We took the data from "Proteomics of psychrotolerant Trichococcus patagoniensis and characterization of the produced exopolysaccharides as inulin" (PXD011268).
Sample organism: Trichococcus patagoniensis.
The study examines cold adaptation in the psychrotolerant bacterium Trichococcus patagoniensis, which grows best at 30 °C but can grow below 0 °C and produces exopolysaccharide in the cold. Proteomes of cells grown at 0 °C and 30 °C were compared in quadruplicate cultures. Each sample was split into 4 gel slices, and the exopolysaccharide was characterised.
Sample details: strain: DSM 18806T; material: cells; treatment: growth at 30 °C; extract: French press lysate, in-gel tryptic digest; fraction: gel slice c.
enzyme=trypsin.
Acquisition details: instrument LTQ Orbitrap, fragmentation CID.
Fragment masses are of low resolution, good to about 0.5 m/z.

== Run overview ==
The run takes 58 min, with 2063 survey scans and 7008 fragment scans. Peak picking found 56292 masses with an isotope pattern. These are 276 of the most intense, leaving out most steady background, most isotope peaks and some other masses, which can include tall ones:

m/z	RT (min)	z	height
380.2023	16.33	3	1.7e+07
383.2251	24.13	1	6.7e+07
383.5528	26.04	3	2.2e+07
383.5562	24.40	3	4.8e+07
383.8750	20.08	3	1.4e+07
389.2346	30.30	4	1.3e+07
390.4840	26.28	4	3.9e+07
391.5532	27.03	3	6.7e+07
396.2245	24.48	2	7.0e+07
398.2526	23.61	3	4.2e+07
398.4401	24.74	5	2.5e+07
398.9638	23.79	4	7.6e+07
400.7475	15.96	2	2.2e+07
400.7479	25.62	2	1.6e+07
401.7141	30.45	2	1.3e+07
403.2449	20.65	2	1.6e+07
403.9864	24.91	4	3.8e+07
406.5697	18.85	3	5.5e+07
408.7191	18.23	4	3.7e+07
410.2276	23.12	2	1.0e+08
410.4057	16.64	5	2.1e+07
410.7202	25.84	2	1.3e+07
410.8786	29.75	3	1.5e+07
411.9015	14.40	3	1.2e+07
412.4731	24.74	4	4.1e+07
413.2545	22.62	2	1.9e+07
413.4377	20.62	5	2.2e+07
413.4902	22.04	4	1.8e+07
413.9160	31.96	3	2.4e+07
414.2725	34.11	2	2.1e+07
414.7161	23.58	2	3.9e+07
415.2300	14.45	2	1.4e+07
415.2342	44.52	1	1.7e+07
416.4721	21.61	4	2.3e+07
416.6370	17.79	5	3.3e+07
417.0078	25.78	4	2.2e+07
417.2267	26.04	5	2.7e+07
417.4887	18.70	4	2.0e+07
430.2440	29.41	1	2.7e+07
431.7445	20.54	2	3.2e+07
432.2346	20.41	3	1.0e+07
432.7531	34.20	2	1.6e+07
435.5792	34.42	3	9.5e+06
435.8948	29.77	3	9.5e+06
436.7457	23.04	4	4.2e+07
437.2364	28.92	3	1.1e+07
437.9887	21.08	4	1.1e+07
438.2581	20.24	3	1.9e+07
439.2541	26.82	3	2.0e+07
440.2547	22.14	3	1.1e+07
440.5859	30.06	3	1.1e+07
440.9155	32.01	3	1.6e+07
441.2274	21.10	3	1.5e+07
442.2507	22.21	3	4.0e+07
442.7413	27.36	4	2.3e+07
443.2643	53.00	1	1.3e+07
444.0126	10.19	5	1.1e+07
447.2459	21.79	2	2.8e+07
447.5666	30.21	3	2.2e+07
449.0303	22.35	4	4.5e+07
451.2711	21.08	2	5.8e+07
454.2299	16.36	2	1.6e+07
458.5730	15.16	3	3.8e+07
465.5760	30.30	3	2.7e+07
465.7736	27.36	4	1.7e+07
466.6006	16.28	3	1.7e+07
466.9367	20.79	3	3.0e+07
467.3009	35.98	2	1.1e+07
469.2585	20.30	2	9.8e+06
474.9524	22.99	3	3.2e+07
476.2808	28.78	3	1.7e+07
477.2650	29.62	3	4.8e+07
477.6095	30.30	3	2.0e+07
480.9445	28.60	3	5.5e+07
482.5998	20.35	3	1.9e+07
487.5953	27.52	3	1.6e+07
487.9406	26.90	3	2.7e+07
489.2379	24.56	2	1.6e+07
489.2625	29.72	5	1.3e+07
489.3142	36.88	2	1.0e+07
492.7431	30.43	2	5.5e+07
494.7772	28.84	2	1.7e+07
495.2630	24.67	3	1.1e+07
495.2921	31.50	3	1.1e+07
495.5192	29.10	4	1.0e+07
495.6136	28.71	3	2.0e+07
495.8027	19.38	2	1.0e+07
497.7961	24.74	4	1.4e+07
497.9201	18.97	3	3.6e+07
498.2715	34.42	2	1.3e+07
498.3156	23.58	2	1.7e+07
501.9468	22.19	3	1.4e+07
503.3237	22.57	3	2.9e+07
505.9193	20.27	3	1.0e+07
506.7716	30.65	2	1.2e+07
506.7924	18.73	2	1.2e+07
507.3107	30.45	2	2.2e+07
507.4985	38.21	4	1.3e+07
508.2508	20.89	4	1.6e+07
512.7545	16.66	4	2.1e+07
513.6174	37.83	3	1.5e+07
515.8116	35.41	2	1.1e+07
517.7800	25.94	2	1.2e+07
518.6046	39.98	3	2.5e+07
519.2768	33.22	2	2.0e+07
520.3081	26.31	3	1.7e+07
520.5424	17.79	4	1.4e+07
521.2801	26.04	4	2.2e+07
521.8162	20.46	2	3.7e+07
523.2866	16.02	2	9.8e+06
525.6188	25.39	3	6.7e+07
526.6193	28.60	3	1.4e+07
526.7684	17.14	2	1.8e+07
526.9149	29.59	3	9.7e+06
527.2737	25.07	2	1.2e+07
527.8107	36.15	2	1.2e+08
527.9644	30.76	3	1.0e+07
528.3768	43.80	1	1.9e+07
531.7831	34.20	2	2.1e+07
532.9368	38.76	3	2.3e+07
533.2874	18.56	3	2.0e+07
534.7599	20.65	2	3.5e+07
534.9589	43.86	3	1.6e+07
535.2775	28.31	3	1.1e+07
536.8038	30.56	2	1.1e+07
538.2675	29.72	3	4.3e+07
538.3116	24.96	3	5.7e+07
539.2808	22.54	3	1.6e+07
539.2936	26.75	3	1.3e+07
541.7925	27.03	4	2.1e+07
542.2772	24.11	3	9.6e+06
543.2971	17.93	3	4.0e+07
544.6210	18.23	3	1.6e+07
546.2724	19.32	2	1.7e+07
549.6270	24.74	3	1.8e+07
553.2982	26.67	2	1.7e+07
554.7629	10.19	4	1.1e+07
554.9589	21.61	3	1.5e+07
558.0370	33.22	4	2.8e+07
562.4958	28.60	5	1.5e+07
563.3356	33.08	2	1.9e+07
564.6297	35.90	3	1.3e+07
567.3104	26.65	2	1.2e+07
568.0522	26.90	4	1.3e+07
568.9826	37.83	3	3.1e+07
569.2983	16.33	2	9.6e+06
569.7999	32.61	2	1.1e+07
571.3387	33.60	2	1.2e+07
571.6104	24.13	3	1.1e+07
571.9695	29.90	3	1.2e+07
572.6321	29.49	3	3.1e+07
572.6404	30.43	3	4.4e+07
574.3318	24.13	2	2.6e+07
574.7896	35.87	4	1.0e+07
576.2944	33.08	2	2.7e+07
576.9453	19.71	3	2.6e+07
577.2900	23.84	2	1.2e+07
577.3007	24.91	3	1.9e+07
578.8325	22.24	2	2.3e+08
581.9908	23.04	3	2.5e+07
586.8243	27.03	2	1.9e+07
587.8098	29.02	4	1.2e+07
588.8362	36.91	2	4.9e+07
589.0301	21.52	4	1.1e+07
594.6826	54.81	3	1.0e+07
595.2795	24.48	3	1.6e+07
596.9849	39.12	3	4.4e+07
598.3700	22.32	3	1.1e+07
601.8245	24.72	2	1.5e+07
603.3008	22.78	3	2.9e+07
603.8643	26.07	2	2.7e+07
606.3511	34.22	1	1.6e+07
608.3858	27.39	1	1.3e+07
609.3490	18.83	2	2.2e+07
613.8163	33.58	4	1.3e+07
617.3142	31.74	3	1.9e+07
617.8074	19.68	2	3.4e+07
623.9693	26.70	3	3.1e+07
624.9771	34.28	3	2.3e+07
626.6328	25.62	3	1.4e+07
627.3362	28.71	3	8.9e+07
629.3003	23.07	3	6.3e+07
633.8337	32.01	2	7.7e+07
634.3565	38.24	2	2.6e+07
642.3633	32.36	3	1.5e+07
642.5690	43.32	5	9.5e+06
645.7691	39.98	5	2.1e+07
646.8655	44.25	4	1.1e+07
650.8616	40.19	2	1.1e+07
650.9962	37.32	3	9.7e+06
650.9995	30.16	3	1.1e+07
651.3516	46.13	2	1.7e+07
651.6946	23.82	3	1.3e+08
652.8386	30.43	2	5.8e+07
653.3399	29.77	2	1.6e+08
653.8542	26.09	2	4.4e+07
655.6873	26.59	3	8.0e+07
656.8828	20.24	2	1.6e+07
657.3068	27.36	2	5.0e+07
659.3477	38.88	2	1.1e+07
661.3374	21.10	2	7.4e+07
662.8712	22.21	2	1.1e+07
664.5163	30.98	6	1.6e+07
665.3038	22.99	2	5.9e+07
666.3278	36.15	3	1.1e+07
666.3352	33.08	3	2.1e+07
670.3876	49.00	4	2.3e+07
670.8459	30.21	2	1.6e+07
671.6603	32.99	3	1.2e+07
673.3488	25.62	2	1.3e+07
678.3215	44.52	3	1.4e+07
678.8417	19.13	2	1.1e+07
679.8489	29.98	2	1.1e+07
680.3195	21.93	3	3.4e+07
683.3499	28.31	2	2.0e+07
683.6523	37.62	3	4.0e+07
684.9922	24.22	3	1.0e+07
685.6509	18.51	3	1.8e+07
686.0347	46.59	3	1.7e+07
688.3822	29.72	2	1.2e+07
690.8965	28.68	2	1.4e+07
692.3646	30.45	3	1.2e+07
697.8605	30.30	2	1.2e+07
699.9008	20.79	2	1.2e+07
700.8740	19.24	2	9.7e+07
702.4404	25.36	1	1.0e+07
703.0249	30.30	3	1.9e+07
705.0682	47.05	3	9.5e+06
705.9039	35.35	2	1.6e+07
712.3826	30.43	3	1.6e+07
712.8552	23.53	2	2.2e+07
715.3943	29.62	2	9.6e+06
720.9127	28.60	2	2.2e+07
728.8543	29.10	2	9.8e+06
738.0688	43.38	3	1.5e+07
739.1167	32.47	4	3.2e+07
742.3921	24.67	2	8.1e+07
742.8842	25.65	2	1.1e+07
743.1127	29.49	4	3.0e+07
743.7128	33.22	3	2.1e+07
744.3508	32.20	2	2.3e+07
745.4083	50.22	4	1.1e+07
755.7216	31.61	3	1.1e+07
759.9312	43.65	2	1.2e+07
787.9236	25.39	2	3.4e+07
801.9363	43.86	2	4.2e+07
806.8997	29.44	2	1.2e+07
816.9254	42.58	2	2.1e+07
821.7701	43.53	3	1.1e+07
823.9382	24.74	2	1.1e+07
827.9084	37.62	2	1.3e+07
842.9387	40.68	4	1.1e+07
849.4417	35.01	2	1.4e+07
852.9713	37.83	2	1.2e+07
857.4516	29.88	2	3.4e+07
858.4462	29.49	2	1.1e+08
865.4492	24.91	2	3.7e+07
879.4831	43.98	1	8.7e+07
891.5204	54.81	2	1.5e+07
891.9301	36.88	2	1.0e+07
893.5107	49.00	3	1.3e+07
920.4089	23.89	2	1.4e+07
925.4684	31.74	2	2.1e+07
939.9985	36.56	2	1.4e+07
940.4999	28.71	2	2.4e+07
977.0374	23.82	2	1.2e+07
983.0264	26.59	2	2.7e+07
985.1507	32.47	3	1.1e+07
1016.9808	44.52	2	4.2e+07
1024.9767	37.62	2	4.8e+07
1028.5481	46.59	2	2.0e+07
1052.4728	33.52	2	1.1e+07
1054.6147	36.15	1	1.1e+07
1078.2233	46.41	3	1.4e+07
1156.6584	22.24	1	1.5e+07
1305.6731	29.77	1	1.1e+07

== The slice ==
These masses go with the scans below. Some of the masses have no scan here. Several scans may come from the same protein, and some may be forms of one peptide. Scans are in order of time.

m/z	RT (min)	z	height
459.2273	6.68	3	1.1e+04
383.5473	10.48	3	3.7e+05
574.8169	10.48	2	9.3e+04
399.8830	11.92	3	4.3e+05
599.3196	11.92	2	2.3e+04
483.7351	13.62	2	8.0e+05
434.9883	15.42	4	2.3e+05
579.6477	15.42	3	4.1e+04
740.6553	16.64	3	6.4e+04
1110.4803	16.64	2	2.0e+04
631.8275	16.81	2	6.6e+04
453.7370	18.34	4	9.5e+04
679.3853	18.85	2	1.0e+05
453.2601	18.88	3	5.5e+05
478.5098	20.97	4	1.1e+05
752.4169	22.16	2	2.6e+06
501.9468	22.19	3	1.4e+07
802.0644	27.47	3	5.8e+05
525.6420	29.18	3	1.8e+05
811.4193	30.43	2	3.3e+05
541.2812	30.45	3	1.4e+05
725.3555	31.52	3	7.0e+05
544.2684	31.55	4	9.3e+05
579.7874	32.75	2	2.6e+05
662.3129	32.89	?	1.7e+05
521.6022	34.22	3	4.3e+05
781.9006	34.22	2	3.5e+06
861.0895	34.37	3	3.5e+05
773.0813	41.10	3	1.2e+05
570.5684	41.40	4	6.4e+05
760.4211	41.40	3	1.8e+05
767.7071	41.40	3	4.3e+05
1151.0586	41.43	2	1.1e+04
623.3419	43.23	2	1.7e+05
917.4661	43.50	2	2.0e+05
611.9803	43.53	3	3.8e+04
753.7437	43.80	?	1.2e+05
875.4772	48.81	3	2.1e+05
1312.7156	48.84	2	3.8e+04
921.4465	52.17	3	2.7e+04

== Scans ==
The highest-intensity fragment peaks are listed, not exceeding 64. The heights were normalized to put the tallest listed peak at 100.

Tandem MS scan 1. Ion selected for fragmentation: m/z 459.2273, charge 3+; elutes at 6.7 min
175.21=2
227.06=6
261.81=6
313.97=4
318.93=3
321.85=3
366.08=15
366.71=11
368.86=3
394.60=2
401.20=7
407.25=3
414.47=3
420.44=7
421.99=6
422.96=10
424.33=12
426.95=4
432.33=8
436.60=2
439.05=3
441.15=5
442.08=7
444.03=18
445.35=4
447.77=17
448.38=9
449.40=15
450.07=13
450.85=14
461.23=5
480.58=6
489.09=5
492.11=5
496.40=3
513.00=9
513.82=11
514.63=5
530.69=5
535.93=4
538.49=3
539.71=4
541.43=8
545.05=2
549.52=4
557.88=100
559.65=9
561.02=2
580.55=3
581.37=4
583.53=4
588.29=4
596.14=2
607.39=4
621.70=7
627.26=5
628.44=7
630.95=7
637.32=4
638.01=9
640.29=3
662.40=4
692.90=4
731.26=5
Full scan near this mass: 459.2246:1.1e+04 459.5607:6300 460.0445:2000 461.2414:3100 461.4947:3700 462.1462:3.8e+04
Top hit: TC(cam)SGSGAKPGTQPK
Match confidence: 0.98
Source protein: Chaperone protein DnaJ (dnaJ, A0A2T5ILN7)
Annotated peaks:
| m/z | ion |
|---|---|
| 557.88 | y12²⁺ |
| 627.26 | y6 |
| 638.01 | y13²⁺ |

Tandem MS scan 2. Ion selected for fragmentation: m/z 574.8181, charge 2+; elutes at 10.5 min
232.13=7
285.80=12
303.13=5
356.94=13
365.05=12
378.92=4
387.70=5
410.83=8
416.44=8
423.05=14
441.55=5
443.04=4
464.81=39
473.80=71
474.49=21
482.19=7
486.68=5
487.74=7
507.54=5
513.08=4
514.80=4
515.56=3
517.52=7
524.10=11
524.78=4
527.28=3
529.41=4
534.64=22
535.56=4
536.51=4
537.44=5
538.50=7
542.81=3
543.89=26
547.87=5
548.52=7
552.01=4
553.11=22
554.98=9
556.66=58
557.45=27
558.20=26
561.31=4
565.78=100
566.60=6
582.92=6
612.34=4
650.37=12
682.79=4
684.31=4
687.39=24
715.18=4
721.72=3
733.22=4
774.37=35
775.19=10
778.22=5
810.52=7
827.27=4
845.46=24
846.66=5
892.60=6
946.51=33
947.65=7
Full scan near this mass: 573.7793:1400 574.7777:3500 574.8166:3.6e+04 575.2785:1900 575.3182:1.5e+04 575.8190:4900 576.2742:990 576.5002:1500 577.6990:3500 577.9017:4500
Top hit: TTTASEAALKR
Match confidence: 0.99
Source protein: Cell division protein ZapA (C8U37_109130, A0A2T5IKL0)
Annotated peaks:
| m/z | ion |
|---|---|
| 303.13 | y2 |
| 387.70 | y7²⁺ |
| 416.44 | y3 |
| 464.81 | y9-H2O²⁺ |
| 473.80 | y9²⁺ |
| 565.78 | p-H2O²⁺ |
| 687.39 | y6 |
| 733.22 | b8 |
| 774.37 | y7 |
| 775.19 | y7+i |
| 845.46 | y8 |
| 946.51 | y9 |
| 947.65 | y9+i |

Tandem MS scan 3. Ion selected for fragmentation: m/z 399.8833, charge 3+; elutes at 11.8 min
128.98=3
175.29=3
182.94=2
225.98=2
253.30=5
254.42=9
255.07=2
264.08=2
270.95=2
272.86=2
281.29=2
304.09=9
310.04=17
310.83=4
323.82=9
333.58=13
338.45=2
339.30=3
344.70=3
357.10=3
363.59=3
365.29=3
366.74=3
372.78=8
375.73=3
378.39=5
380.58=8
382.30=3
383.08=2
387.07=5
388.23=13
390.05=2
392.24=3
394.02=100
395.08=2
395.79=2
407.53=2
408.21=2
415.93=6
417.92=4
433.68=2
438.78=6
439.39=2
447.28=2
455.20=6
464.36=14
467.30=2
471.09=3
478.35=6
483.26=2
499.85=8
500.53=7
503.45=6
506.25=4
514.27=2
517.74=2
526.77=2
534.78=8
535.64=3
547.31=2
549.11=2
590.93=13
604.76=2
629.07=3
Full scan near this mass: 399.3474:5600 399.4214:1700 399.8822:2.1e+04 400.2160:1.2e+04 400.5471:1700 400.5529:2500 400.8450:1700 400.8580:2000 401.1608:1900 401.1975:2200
Top hit: QAAPALGREER
Match confidence: 0.99
Source protein: Cell division protein ZapA (C8U37_109130, A0A2T5IKL0)
Annotated peaks:
| m/z | ion |
|---|---|
| 304.09 | y2 |
| 310.04 | y8³⁺ |
| 323.82 | y5²⁺ |
| 333.58 | y9³⁺ |
| 380.58 | y6²⁺ |
| 394.02 | p-H2O³⁺ |
| 464.36 | y8²⁺ |

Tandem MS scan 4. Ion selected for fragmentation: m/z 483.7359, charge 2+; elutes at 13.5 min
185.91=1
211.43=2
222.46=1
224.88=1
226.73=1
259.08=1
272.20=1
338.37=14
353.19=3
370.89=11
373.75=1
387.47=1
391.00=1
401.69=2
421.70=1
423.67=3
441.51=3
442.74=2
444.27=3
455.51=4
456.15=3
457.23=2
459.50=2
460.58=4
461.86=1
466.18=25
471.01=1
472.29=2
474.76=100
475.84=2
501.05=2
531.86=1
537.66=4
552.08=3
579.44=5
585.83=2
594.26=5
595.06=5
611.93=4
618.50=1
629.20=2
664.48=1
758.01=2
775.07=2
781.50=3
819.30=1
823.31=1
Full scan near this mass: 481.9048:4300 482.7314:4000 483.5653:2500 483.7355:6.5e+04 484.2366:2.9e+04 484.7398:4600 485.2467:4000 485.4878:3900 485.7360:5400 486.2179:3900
Top hit: QGSDLQYR
Match confidence: 0.95
Source protein: Chaperone protein DnaJ (dnaJ, A0A2T5ILN7)
Annotated peaks:
| m/z | ion |
|---|---|
| 338.37 | y2 |
| 466.18 | y3 |
| 474.76 | p-H2O²⁺ |
| 579.44 | y4 |
| 781.50 | y6 |

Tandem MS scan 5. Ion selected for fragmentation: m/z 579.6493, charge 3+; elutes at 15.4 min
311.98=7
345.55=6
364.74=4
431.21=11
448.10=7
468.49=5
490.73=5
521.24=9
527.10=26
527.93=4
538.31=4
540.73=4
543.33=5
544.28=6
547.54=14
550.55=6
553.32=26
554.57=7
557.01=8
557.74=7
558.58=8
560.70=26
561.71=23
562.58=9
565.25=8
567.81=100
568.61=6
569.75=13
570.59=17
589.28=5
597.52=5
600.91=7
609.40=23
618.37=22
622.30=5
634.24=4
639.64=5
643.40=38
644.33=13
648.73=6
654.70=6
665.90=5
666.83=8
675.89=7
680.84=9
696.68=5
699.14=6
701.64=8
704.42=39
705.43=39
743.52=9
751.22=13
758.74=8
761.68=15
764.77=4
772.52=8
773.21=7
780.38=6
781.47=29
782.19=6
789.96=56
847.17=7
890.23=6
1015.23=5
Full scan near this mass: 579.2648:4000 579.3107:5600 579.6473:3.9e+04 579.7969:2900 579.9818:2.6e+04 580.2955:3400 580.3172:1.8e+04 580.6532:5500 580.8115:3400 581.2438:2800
Top hit: GTGNGDQHVKVTVVTPK
Match confidence: 0.99
Source protein: Chaperone protein DnaJ (dnaJ, A0A2T5ILN7)
Annotated peaks:
| m/z | ion |
|---|---|
| 527.10 | y15³⁺ |
| 543.33 | y5 |
| 547.54 | b11²⁺ |
| 560.70 | y16³⁺ |
| 609.40 | y11-H2O²⁺ |
| 618.37 | y11²⁺ |
| 675.89 | y12²⁺ |
| 704.42 | y13²⁺ |
| 743.52 | y7 |
| 761.68 | y14²⁺ |
| 789.96 | y15²⁺ |

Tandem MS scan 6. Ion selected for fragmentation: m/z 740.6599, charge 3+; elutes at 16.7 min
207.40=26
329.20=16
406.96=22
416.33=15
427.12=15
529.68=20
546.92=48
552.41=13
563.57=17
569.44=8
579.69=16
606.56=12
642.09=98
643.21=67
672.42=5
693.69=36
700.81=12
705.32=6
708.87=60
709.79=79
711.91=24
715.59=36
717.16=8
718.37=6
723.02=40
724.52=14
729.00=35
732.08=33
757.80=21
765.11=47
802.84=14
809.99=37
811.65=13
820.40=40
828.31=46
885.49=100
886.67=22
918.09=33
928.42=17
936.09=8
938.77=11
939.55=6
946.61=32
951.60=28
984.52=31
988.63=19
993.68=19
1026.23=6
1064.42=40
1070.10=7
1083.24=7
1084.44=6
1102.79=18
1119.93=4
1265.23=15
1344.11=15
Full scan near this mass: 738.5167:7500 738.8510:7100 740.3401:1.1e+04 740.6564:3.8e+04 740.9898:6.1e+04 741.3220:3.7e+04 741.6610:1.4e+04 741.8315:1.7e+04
Top hit: SFESNQNQGQYNNQYSSPK
Match confidence: 0.90
Source protein: Single-stranded DNA-binding protein (C8U37_11359, A0A2T5IIM9)
Annotated peaks:
| m/z | ion |
|---|---|
| 207.40 | a2 |
| 563.57 | y5-H2O |
| 693.69 | b6 |
| 709.79 | y6 |
| 811.65 | b14-H2O²⁺ |
| 885.49 | y15²⁺ |
| 993.68 | y17²⁺ |
| 1102.79 | b10-H2O |

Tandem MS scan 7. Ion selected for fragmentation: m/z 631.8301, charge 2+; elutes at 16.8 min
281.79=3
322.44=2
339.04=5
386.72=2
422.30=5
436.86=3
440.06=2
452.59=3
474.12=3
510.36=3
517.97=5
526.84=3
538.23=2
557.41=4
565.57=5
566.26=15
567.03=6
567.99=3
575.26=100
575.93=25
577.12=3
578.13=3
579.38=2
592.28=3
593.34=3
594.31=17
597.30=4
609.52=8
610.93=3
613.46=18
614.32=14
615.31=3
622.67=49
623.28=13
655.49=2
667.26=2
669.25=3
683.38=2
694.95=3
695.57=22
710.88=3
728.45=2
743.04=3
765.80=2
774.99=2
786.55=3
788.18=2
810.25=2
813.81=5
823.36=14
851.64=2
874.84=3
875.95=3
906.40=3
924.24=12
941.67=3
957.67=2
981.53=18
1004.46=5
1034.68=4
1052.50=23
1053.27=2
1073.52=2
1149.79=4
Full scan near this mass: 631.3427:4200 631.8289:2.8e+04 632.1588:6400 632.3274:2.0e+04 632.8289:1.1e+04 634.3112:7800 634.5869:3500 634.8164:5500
Top hit: IPAGTQTGTNFR
Match confidence: 0.99
Source protein: Chaperone protein DnaJ (dnaJ, A0A2T5ILN7)
Annotated peaks:
| m/z | ion |
|---|---|
| 422.30 | b5-H2O |
| 566.26 | y11-H2O²⁺ |
| 575.26 | y11²⁺ |
| 594.31 | y5 |
| 622.67 | p-H2O²⁺ |
| 669.25 | b7 |
| 695.57 | y6 |
| 823.36 | y7 |
| 906.40 | y8-H2O |
| 924.24 | y8 |
| 981.53 | y9 |
| 1052.50 | y10 |

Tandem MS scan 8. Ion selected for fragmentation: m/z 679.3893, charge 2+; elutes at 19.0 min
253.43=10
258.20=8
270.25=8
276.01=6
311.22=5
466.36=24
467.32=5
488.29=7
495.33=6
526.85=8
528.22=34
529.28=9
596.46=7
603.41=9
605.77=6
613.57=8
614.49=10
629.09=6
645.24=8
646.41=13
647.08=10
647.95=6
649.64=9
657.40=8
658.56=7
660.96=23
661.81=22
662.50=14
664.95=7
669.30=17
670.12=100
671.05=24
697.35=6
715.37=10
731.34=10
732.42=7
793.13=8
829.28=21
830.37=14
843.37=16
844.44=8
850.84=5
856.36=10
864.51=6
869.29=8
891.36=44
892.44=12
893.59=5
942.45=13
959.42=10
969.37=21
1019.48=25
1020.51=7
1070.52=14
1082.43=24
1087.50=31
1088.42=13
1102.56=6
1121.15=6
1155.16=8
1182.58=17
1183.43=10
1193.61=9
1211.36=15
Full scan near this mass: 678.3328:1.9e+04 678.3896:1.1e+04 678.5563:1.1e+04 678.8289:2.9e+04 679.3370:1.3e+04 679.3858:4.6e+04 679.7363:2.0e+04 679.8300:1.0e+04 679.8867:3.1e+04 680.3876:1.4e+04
Top hit: TGEQVKNVIIEK
Match confidence: 0.99
Source protein: Signal recognition particle receptor FtsY (ftsY, A0A2T5IAD9)
Annotated peaks:
| m/z | ion |
|---|---|
| 276.01 | y2 |
| 670.12 | p-H2O²⁺ |
| 697.35 | y6-H2O |
| 715.37 | y6 |
| 843.37 | y7 |
| 844.44 | y7+i |
| 856.36 | b8 |
| 942.45 | y8 |
| 969.37 | b9 |
| 1070.52 | y9 |
| 1082.43 | b10 |
| 1182.58 | y10-NH3 |
| 1183.43 | y10-NH3+i |

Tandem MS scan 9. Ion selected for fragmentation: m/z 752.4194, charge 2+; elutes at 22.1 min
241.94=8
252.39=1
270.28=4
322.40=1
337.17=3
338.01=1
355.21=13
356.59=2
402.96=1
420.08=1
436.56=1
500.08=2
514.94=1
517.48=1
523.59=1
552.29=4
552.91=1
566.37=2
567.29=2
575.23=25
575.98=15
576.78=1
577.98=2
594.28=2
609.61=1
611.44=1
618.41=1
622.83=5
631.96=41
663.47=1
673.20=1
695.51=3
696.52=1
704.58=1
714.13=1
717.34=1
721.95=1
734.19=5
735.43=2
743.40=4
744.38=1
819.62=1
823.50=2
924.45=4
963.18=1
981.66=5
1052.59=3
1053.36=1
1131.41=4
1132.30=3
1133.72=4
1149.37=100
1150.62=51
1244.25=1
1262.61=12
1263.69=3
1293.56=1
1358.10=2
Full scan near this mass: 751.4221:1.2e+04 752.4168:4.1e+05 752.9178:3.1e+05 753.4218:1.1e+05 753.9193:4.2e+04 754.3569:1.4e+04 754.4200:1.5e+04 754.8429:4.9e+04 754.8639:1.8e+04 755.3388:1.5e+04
Against scan 7, this peptide measures about 241.18 Da heavier. Shared peaks include that scan's y6, y7, y8, y9, y10 and y11²⁺.
Top hit: LKIPAGTQTGTNFR
Match confidence: 0.99
Source protein: Chaperone protein DnaJ (dnaJ, A0A2T5ILN7)
Annotated peaks:
| m/z | ion |
|---|---|
| 241.94 | b2 |
| 337.17 | b3-H2O |
| 355.21 | b3 |
| 552.29 | a6 |
| 575.23 | y11²⁺ |
| 622.83 | y12-H2O²⁺ |
| 631.96 | y12²⁺ |
| 695.51 | y6 |
| 696.52 | y6+i |
| 743.40 | p-H2O²⁺ |
| 823.50 | y7 |
| 924.45 | y8 |
| 981.66 | y9 |
| 1052.59 | y10 |
| 1131.41 | y11-H2O |
| 1132.30 | y11-H2O+i |
| 1149.37 | y11 |
| 1262.61 | y12 |
| 1263.69 | y12+i |

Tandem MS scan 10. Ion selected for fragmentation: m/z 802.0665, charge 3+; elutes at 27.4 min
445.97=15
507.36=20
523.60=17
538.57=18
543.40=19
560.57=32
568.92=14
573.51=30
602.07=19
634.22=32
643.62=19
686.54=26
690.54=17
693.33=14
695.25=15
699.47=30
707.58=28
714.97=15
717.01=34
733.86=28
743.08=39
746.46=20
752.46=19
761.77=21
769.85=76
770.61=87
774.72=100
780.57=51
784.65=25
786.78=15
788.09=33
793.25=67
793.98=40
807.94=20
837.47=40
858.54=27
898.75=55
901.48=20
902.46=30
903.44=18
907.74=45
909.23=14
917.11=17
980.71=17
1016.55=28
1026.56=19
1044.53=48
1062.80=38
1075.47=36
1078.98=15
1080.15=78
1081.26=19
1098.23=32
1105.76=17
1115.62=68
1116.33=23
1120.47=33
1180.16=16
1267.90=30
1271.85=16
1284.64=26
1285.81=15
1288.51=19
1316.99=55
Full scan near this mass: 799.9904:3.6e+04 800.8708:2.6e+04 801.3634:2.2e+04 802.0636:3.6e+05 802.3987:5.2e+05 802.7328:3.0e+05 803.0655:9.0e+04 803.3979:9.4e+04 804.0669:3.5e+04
Top hit: DKESQTVNAM(ox)PATISELQQAAR
Match confidence: 0.99
Source protein: Cell division protein ZapA (C8U37_109130, A0A2T5IKL0)
Annotated peaks:
| m/z | ion |
|---|---|
| 573.51 | y5 |
| 686.54 | y6 or b13-H2O²⁺ |
| 695.25 | b13²⁺ |
| 858.54 | y16²⁺ |
| 902.46 | y8 or b8 |
| 909.23 | y17²⁺ |
| 980.71 | b18²⁺ |
| 1016.55 | y19²⁺ |
| 1044.53 | b19²⁺ |
| 1080.15 | b20²⁺ |
| 1115.62 | b21²⁺ |
| 1120.47 | b10 |
| 1284.64 | y12 |
| 1285.81 | y12+i |
| 1288.51 | b12 |

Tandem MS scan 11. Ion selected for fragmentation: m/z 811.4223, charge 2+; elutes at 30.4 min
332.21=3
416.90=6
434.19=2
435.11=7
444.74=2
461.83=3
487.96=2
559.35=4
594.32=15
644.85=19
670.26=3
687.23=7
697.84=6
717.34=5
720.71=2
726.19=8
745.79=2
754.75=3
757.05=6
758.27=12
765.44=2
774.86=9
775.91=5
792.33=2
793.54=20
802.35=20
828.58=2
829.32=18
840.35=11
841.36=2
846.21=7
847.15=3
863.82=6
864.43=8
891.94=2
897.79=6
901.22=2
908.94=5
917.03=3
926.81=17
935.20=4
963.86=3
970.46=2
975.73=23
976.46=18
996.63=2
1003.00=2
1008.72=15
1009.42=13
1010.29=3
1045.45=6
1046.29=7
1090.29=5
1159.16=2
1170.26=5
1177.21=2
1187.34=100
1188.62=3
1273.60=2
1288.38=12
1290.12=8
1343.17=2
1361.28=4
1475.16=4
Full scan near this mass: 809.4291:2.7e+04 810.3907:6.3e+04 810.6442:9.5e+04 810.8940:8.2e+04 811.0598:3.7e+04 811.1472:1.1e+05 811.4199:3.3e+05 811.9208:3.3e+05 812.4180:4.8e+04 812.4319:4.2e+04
Top hit: LGYTPNFAAQNLANK
Match confidence: 0.99
Source protein: LacI family transcriptional regulator (C8U37_10480, A0A2T5INS2)
Annotated peaks:
| m/z | ion |
|---|---|
| 332.21 | y3 |
| 435.11 | b4 |
| 559.35 | y5 |
| 594.32 | y11²⁺ |
| 644.85 | y12²⁺ |
| 670.26 | y6-NH3 |
| 687.23 | y6 |
| 726.19 | y13²⁺ |
| 754.75 | y14²⁺ |
| 758.27 | y7 |
| 793.54 | b7 |
| 802.35 | p-H2O²⁺ |
| 829.32 | y8 |
| 846.21 | b8-H2O |
| 864.43 | b8 |
| 935.20 | b9 |
| 976.46 | y9 |
| 1045.45 | b10-H2O |
| 1046.29 | b10-NH3 |
| 1187.34 | y11 |
| 1273.60 | b12-NH3 |
| 1288.38 | y12 |

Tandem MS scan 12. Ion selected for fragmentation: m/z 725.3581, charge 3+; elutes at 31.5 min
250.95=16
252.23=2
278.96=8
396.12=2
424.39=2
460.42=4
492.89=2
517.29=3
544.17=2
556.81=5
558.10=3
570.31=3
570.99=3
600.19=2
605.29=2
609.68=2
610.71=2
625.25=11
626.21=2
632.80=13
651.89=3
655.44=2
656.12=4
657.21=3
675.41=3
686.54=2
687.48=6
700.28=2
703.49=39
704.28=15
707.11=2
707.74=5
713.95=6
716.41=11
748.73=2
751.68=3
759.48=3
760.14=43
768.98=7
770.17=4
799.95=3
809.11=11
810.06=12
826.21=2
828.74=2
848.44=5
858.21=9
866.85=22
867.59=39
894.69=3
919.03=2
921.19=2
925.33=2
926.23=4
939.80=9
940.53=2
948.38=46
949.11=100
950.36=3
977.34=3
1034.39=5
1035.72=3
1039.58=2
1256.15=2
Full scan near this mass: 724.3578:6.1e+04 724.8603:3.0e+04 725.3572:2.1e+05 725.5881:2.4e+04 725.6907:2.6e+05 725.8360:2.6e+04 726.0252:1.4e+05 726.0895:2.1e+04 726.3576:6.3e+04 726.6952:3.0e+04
Top hit: DYYDVLGVSKDATDDEIKK
Match confidence: 0.99
Source protein: Chaperone protein DnaJ (dnaJ, A0A2T5ILN7)
Annotated peaks:
| m/z | ion |
|---|---|
| 250.95 | a2 |
| 278.96 | b2 |
| 517.29 | y4 |
| 625.25 | y11²⁺ |
| 632.80 | y17³⁺ |
| 656.12 | b5 |
| 703.49 | y13²⁺ |
| 760.14 | y14²⁺ |
| 809.11 | y15²⁺ or b7-NH3 |
| 826.21 | b7 |
| 848.44 | y7 |
| 858.21 | y16-H2O²⁺ or y16-NH3²⁺ |
| 866.85 | y16²⁺ |
| 925.33 | b8 |
| 939.80 | y17-H2O²⁺ or y17-NH3²⁺ |
| 948.38 | y17²⁺ |
| 1034.39 | y9 |

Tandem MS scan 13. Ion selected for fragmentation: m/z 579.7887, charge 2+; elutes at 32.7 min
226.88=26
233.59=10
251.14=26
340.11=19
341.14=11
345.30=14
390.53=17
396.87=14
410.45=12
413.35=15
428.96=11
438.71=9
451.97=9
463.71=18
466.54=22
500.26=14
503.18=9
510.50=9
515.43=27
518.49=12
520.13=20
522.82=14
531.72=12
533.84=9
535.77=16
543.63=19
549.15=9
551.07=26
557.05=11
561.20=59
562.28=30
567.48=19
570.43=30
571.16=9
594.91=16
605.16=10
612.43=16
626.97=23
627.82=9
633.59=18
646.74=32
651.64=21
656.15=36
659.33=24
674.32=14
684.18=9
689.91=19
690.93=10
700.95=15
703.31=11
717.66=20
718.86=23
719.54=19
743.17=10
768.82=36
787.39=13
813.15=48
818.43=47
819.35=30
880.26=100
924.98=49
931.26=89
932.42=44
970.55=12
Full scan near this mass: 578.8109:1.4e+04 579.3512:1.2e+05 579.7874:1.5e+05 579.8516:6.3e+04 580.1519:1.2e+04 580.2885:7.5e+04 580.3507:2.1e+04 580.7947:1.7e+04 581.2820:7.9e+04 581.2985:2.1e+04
Top hit: DYYDVLGVSK
Match confidence: 0.95
Source protein: Chaperone protein DnaJ (dnaJ, A0A2T5ILN7)
Annotated peaks:
| m/z | ion |
|---|---|
| 503.18 | y5 |
| 557.05 | b4 |
| 656.15 | b5 |
| 880.26 | y8 |

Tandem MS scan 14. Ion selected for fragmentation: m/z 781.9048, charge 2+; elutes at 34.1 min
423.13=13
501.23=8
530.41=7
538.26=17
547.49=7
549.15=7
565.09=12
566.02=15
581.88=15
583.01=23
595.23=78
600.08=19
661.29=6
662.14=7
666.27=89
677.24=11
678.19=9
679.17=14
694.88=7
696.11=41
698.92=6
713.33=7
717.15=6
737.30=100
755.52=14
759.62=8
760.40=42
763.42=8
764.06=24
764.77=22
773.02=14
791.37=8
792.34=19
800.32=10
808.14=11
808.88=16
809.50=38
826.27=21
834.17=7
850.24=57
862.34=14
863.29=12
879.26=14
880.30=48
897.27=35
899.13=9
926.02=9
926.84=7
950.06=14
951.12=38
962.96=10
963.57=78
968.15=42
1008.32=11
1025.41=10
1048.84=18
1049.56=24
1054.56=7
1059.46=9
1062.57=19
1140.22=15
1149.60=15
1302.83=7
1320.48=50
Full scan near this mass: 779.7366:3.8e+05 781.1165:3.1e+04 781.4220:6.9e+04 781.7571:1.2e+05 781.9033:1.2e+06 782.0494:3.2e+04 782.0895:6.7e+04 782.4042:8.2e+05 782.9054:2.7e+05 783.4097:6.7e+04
Top hit: NQGNSVLLAAGDTFR
Match confidence: 0.99
Source protein: Signal recognition particle receptor FtsY (ftsY, A0A2T5IAD9)
Annotated peaks:
| m/z | ion |
|---|---|
| 423.13 | y3 |
| 501.23 | b5 |
| 538.26 | y4 |
| 583.01 | b6-NH3 |
| 595.23 | y5 |
| 600.08 | b6 |
| 666.27 | y6 |
| 713.33 | b7 |
| 737.30 | y7 |
| 773.02 | p-H2O²⁺ |
| 808.14 | b8-H2O |
| 826.27 | b8 |
| 850.24 | y8 |
| 879.26 | b9-H2O |
| 880.30 | b9-NH3 |
| 897.27 | b9 |
| 963.57 | y9 |
| 968.15 | b10 |
| 1008.32 | b11-NH3 |
| 1025.41 | b11 |
| 1062.57 | y10 |
| 1140.22 | b12 |
| 1149.60 | y11 |
| 1320.48 | y13 |

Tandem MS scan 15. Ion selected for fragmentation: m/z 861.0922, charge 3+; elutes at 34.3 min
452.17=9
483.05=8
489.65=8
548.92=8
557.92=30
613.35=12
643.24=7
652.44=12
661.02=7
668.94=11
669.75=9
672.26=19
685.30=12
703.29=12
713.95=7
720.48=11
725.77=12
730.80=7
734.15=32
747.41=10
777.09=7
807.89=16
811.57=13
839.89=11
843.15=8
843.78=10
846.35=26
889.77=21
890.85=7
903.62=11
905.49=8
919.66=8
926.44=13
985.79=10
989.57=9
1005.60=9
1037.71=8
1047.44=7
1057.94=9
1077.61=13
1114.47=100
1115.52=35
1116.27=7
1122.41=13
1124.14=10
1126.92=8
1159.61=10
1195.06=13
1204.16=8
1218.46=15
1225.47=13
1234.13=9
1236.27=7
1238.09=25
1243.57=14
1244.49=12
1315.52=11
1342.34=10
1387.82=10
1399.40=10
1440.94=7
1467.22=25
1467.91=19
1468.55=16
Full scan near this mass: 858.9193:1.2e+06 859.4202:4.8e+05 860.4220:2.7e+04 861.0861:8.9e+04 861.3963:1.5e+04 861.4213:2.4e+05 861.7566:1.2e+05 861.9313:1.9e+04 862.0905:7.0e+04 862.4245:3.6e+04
Top hit: NNKVSYAIFSDVEPNPTTDTVNR
Match confidence: 0.99
Source protein: Aldehyde-alcohol dehydrogenase (C8U37_1337, A0A2T5I843)
Annotated peaks:
| m/z | ion |
|---|---|
| 452.17 | y8²⁺ |
| 557.92 | y10²⁺ |
| 661.02 | b12-H2O²⁺ |
| 672.26 | y12²⁺ |
| 720.48 | y13-H2O²⁺ |
| 734.15 | b13²⁺ |
| 839.89 | b15²⁺ |
| 846.35 | y15²⁺ |
| 989.57 | b18²⁺ |
| 1047.44 | b19²⁺ |
| 1114.47 | y10 |
| 1115.52 | y10+i |
| 1195.06 | b22-H2O²⁺ |
| 1204.16 | b22²⁺ |
| 1234.13 | y22²⁺ |
| 1243.57 | y11 |
| 1244.49 | y11+i |

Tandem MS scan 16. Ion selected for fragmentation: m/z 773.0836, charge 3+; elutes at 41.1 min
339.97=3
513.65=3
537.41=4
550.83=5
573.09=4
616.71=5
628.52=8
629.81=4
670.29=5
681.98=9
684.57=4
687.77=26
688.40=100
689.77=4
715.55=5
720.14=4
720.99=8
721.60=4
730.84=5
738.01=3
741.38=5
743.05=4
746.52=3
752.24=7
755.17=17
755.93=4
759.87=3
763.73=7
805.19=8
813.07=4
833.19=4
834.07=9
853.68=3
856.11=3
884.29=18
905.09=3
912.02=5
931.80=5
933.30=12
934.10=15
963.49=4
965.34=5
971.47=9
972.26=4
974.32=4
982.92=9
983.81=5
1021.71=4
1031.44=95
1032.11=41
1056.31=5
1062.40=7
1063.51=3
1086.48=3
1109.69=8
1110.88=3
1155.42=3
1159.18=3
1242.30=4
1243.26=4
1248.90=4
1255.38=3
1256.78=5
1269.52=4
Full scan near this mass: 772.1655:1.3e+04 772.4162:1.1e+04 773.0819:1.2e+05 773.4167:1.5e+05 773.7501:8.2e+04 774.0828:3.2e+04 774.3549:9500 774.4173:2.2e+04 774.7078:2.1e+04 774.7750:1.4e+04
Top hit: VGVPVVTSDAKSDPASVVYDALK
Match confidence: 0.99
Source protein: Signal recognition particle receptor FtsY (ftsY, A0A2T5IAD9)
Annotated peaks:
| m/z | ion |
|---|---|
| 628.52 | b13²⁺ |
| 687.77 | y13-H2O²⁺ |
| 688.40 | y20³⁺ |
| 884.29 | y17²⁺ |
| 933.30 | y18²⁺ |
| 982.92 | y19²⁺ |
| 1031.44 | y20²⁺ |
| 1109.69 | y22²⁺ |

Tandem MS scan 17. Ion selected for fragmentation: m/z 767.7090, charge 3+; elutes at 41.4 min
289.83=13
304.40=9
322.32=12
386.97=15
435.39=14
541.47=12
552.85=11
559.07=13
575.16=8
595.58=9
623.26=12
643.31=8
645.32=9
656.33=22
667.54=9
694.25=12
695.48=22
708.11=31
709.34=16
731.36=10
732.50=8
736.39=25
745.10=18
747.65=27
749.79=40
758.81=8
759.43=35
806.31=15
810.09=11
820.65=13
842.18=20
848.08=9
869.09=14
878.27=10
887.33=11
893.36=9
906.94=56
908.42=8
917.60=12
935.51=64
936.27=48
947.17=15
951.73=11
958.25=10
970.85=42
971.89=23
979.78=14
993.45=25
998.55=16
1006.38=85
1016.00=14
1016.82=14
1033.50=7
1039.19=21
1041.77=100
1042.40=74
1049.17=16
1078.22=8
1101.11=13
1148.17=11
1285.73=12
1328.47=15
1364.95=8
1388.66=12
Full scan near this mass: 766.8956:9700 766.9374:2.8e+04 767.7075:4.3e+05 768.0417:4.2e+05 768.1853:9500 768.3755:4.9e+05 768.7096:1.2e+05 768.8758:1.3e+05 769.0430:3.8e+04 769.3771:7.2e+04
Top hit: AFAAAGGDTLVEDDANFFDKVK
Match confidence: 0.90
Source protein: Chaperone protein DnaJ (dnaJ, A0A2T5ILN7)
Annotated peaks:
| m/z | ion |
|---|---|
| 643.31 | b8-H2O |
| 667.54 | b14²⁺ |
| 906.94 | y16²⁺ or b18²⁺ |
| 935.51 | y17²⁺ |
| 970.85 | y18²⁺ |
| 1006.38 | y19²⁺ |
| 1041.77 | y20²⁺ |
| 1078.22 | b21²⁺ |

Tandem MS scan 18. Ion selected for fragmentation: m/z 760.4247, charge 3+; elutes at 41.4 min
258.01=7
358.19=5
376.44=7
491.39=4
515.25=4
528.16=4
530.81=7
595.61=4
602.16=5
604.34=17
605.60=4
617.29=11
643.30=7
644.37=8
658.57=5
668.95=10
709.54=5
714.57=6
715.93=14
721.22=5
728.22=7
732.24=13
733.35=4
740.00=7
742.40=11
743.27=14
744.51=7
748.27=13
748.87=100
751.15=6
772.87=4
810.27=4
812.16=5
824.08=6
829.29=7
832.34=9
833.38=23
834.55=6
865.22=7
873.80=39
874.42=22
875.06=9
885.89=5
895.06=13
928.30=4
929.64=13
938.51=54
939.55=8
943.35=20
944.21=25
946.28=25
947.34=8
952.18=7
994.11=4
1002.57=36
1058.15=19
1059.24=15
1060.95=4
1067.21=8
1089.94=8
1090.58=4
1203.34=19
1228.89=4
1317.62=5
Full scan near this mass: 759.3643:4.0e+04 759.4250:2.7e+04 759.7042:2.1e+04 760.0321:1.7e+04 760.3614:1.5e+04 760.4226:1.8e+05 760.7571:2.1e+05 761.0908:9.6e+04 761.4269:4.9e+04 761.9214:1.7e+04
Top hit: QFKETTDVTGLILTKLDGTAK
Match confidence: 0.99
Source protein: Signal recognition particle receptor FtsY (ftsY, A0A2T5IAD9)
Annotated peaks:
| m/z | ion |
|---|---|
| 258.01 | b2-H2O |
| 604.34 | y6 |
| 617.29 | b5-NH3 |
| 668.95 | y19³⁺ |
| 732.24 | y7 |
| 733.35 | y7+i |
| 772.87 | y15²⁺ |
| 832.34 | b7-H2O |
| 833.38 | y8 |
| 834.55 | y8+i |
| 873.80 | y17²⁺ |
| 895.06 | b16²⁺ |
| 928.30 | y9-H2O |
| 938.51 | y18²⁺ |
| 943.35 | b17-H2O²⁺ |
| 946.28 | y9 |
| 947.34 | y9+i |
| 1002.57 | y19²⁺ |
| 1058.15 | b20-H2O²⁺ |
| 1067.21 | b20²⁺ or y20-H2O²⁺ |

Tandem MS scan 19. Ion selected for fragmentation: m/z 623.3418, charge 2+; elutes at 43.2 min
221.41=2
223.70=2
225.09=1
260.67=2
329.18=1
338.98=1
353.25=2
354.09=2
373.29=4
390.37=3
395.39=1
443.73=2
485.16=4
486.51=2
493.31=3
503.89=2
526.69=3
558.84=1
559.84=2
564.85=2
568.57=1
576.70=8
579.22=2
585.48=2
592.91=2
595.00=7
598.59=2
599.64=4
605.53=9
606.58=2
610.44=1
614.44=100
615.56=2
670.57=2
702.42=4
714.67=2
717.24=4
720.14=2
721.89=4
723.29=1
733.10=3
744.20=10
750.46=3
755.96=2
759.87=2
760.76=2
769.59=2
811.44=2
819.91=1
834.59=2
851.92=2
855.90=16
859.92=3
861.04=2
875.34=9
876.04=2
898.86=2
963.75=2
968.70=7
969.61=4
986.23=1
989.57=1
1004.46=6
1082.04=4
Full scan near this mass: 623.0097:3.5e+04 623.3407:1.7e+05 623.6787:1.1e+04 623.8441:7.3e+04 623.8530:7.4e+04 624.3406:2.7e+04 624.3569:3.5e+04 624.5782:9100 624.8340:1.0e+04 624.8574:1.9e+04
Top hit: QLEMEELLLK
Match confidence: 0.99
Source protein: Cell division protein ZapA (C8U37_109130, A0A2T5IKL0)
Annotated peaks:
| m/z | ion |
|---|---|
| 353.25 | b3-H2O |
| 354.09 | b3-NH3 |
| 373.29 | y3 |
| 485.16 | b4-NH3 |
| 614.44 | p-H2O²⁺ |
| 744.20 | y6 |
| 875.34 | y7 |
| 1004.46 | y8 |

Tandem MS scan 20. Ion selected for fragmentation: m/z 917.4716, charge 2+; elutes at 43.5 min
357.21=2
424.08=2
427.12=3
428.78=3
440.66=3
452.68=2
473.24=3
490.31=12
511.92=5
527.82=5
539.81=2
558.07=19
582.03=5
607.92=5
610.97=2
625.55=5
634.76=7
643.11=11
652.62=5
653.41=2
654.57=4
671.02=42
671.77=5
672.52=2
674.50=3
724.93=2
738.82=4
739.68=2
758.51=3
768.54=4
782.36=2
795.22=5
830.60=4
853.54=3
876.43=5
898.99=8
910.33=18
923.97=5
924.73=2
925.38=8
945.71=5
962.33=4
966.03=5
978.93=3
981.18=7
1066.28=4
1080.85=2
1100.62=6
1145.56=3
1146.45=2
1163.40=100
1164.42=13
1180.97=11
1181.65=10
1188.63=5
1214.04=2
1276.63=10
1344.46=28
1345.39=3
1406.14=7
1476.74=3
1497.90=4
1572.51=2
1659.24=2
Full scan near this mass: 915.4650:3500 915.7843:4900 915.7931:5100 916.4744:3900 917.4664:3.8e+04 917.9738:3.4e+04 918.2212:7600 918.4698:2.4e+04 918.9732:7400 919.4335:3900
Top hit: MLIAELPGVGAEYPMSR
Match confidence: 0.99
Source protein: Aldehyde-alcohol dehydrogenase (C8U37_1337, A0A2T5I843)
Annotated peaks:
| m/z | ion |
|---|---|
| 473.24 | y4-NH3 |
| 490.31 | y4 |
| 558.07 | b5 |
| 643.11 | a6 |
| 671.02 | b6 |
| 738.82 | y14²⁺ |
| 768.54 | b7 |
| 782.36 | y6 |
| 910.33 | y8 |
| 1066.28 | y10 |
| 1145.56 | y11-H2O |
| 1163.40 | y11 |
| 1164.42 | y11+i |
| 1181.65 | b12 |
| 1276.63 | y12 |
| 1344.46 | b13 |
| 1345.39 | b13+i |
| 1476.74 | y14 |

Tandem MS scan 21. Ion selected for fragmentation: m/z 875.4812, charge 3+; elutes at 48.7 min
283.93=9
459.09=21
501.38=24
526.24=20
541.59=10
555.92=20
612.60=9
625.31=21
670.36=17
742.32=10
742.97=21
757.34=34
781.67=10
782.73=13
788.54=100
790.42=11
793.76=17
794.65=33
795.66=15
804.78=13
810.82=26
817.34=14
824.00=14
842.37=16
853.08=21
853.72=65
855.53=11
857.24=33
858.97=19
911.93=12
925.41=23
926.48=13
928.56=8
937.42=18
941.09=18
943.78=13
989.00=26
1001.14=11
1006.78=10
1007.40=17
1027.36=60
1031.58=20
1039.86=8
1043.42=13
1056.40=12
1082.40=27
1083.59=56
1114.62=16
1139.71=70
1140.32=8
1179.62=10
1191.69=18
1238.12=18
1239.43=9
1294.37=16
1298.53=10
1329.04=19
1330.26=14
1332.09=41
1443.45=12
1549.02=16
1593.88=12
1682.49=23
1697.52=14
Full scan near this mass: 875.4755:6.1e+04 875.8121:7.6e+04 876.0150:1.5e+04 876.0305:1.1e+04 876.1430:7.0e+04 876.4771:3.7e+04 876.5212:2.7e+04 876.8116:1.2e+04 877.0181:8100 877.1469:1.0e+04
Top hit: EIPGGATETLLVLDATTGQNALIQAK
Match confidence: 0.90
Source protein: Signal recognition particle receptor FtsY (ftsY, A0A2T5IAD9)
Annotated peaks:
| m/z | ion |
|---|---|
| 459.09 | y4 |
| 625.31 | y6-H2O |
| 757.34 | y7 |
| 842.37 | b17²⁺ |
| 925.41 | y9-NH3 or b19-H2O²⁺ |
| 1027.36 | b21²⁺ |
| 1043.42 | y10 |
| 1082.40 | b11 |
| 1083.59 | b22²⁺ |
| 1114.62 | y22²⁺ |
| 1139.71 | b23²⁺ |
| 1191.69 | y24²⁺ |
| 1294.37 | b13 |
| 1443.45 | y14 |

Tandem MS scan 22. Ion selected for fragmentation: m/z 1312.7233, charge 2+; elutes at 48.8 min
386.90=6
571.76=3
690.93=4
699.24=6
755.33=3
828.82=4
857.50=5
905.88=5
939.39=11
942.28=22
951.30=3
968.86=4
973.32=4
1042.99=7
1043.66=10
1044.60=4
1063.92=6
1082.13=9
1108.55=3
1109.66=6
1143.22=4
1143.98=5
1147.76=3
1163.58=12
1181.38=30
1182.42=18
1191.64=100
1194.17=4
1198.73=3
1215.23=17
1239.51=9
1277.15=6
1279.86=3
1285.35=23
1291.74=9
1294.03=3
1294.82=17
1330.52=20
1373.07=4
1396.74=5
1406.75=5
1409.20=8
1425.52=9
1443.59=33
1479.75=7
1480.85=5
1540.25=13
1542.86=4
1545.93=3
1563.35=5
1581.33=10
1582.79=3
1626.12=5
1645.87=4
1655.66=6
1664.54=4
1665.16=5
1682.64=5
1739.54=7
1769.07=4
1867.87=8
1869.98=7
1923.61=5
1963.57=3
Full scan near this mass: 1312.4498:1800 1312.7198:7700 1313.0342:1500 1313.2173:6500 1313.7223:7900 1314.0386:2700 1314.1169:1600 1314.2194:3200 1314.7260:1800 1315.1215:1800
Same neutral mass as scan 21, at another charge and at about the same time. The peaks in common include scan 21's b11, b13, y10, y14 and y24²⁺.
Top hit: EIPGGATETLLVLDATTGQNALIQAK
Match confidence: 0.99
Source protein: Signal recognition particle receptor FtsY (ftsY, A0A2T5IAD9)
Annotated peaks:
| m/z | ion |
|---|---|
| 755.33 | b8 |
| 942.28 | y9 |
| 951.30 | b10-H2O |
| 1043.66 | y10 |
| 1044.60 | y10+i |
| 1082.13 | b11 |
| 1143.22 | y23²⁺ |
| 1163.58 | b12-H2O |
| 1181.38 | b12 |
| 1182.42 | b12+i |
| 1191.64 | y24²⁺ |
| 1215.23 | y12 |
| 1294.82 | b13 |
| 1330.52 | y13 |
| 1425.52 | y14-H2O |
| 1443.59 | y14 |
| 1542.86 | y15 |
| 1655.66 | y16 |
| 1682.64 | b17 |
| 1739.54 | b18 |
| 1867.87 | b19 |
| 1869.98 | y18 |

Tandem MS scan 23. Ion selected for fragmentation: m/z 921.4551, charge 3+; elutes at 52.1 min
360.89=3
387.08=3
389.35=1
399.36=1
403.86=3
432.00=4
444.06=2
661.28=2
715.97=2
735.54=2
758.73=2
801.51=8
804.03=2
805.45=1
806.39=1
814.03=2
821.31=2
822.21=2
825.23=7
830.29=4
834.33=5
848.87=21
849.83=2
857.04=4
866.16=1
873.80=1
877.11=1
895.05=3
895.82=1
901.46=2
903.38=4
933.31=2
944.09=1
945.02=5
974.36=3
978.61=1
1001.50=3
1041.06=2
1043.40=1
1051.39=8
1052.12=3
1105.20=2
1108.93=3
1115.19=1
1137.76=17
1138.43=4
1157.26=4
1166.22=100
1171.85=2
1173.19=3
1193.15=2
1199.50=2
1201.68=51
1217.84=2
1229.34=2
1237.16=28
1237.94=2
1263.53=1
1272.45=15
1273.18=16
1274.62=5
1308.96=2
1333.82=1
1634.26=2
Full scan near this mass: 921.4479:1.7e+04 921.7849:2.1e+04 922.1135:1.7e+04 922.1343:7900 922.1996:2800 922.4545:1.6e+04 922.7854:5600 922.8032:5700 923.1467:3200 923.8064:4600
Relative to scan 17, this peptide measures about 461.24 Da heavier. Shifted by that mass, divided by the ion's charge: that scan's b21²⁺ to 1308.96 (b25²⁺ here), y17²⁺ to 1166.22 (y21²⁺ here), y18²⁺ to 1201.68 (y22²⁺ here), y19²⁺ to 1237.16 (y23²⁺ here), y20²⁺ to 1272.45 (y24²⁺ here).
Top hit: AFAAAGGDTLVEDDANFFDKVKDAFK
Match confidence: 0.99
Source protein: Chaperone protein DnaJ (dnaJ, A0A2T5ILN7)
Annotated peaks:
| m/z | ion |
|---|---|
| 661.28 | b8 |
| 801.51 | y22³⁺ |
| 830.29 | y14²⁺ |
| 848.87 | y24³⁺ |
| 895.05 | y15²⁺ |
| 974.36 | b11 |
| 1051.39 | y18²⁺ |
| 1108.93 | y19²⁺ |
| 1137.76 | y20²⁺ |
| 1157.26 | y21-H2O²⁺ |
| 1166.22 | y21²⁺ |
| 1201.68 | y22²⁺ |
| 1237.16 | y23²⁺ |
| 1272.45 | y24²⁺ |
| 1308.96 | b25²⁺ |

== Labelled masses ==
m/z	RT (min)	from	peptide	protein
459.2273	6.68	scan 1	TC(cam)SGSGAKPGTQPK	dnaJ
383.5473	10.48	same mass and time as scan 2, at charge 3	TTTASEAALKR	Cell division protein ZapA (A0A2T5IKL0)
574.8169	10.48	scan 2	TTTASEAALKR	Cell division protein ZapA (A0A2T5IKL0)
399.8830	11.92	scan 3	QAAPALGREER	Cell division protein ZapA (A0A2T5IKL0)
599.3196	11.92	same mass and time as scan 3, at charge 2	QAAPALGREER	Cell division protein ZapA (A0A2T5IKL0)
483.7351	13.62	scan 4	QGSDLQYR	dnaJ
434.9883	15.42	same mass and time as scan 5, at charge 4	GTGNGDQHVKVTVVTPK	dnaJ
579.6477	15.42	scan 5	GTGNGDQHVKVTVVTPK	dnaJ
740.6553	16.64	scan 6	SFESNQNQGQYNNQYSSPK	Single-stranded DNA-binding protein (A0A2T5IIM9)
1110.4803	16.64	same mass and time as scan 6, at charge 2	SFESNQNQGQYNNQYSSPK	Single-stranded DNA-binding protein (A0A2T5IIM9)
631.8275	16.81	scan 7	IPAGTQTGTNFR	dnaJ
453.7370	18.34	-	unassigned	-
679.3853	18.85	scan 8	TGEQVKNVIIEK	ftsY
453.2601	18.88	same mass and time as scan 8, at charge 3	TGEQVKNVIIEK	ftsY
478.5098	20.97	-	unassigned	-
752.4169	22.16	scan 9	LKIPAGTQTGTNFR	dnaJ
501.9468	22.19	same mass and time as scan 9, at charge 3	LKIPAGTQTGTNFR	dnaJ
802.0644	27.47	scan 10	DKESQTVNAM(ox)PATISELQQAAR	Cell division protein ZapA (A0A2T5IKL0)
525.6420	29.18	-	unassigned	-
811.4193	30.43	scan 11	LGYTPNFAAQNLANK	LacI family transcriptional regulator (A0A2T5INS2)
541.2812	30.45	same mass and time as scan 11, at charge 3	LGYTPNFAAQNLANK	LacI family transcriptional regulator (A0A2T5INS2)
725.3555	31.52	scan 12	DYYDVLGVSKDATDDEIKK	dnaJ
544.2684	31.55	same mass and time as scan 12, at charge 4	DYYDVLGVSKDATDDEIKK	dnaJ
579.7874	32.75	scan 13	DYYDVLGVSK	dnaJ
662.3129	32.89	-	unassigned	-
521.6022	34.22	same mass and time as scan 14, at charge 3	NQGNSVLLAAGDTFR	ftsY
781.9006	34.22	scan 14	NQGNSVLLAAGDTFR	ftsY
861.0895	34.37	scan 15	NNKVSYAIFSDVEPNPTTDTVNR	Aldehyde-alcohol dehydrogenase (A0A2T5I843)
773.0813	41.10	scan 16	VGVPVVTSDAKSDPASVVYDALK	ftsY
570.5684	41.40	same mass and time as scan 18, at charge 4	QFKETTDVTGLILTKLDGTAK	ftsY
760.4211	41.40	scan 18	QFKETTDVTGLILTKLDGTAK	ftsY
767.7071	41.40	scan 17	AFAAAGGDTLVEDDANFFDKVK	dnaJ
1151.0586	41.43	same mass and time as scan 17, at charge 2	AFAAAGGDTLVEDDANFFDKVK	dnaJ
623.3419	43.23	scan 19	QLEMEELLLK	Cell division protein ZapA (A0A2T5IKL0)
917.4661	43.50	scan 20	MLIAELPGVGAEYPMSR	Aldehyde-alcohol dehydrogenase (A0A2T5I843)
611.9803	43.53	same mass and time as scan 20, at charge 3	MLIAELPGVGAEYPMSR	Aldehyde-alcohol dehydrogenase (A0A2T5I843)
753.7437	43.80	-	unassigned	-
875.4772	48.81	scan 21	EIPGGATETLLVLDATTGQNALIQAK	ftsY
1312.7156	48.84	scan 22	EIPGGATETLLVLDATTGQNALIQAK	ftsY
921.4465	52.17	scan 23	AFAAAGGDTLVEDDANFFDKVKDAFK	dnaJ

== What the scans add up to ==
- Scans 1, 4, 5, 7, 9, 12, 13, 17 and 23: 9 peptides of Chaperone protein DnaJ (dnaJ, A0A2T5ILN7). These scans cover residues 5-23, 118-125, 151-164, 300-313, 324-340 and 352-377 of its 380 residues.
- Scans 2, 3, 10 and 19: 4 peptides of Cell division protein ZapA (C8U37_109130, A0A2T5IKL0). These scans cover residues 44-54, 70-79, 180-201 and 218-228 of its 262 residues.
- Scans 8, 14, 16, 18, 21 and 22: 5 peptides of Signal recognition particle receptor FtsY (ftsY, A0A2T5IAD9). These scans cover residues 97-108, 156-170, 184-206 and 244-290 of its 337 residues.
- Scans 15 and 20: 2 peptides of Aldehyde-alcohol dehydrogenase (C8U37_1337, A0A2T5I843). These scans cover residues 332-348 and 514-536 of its 867 residues.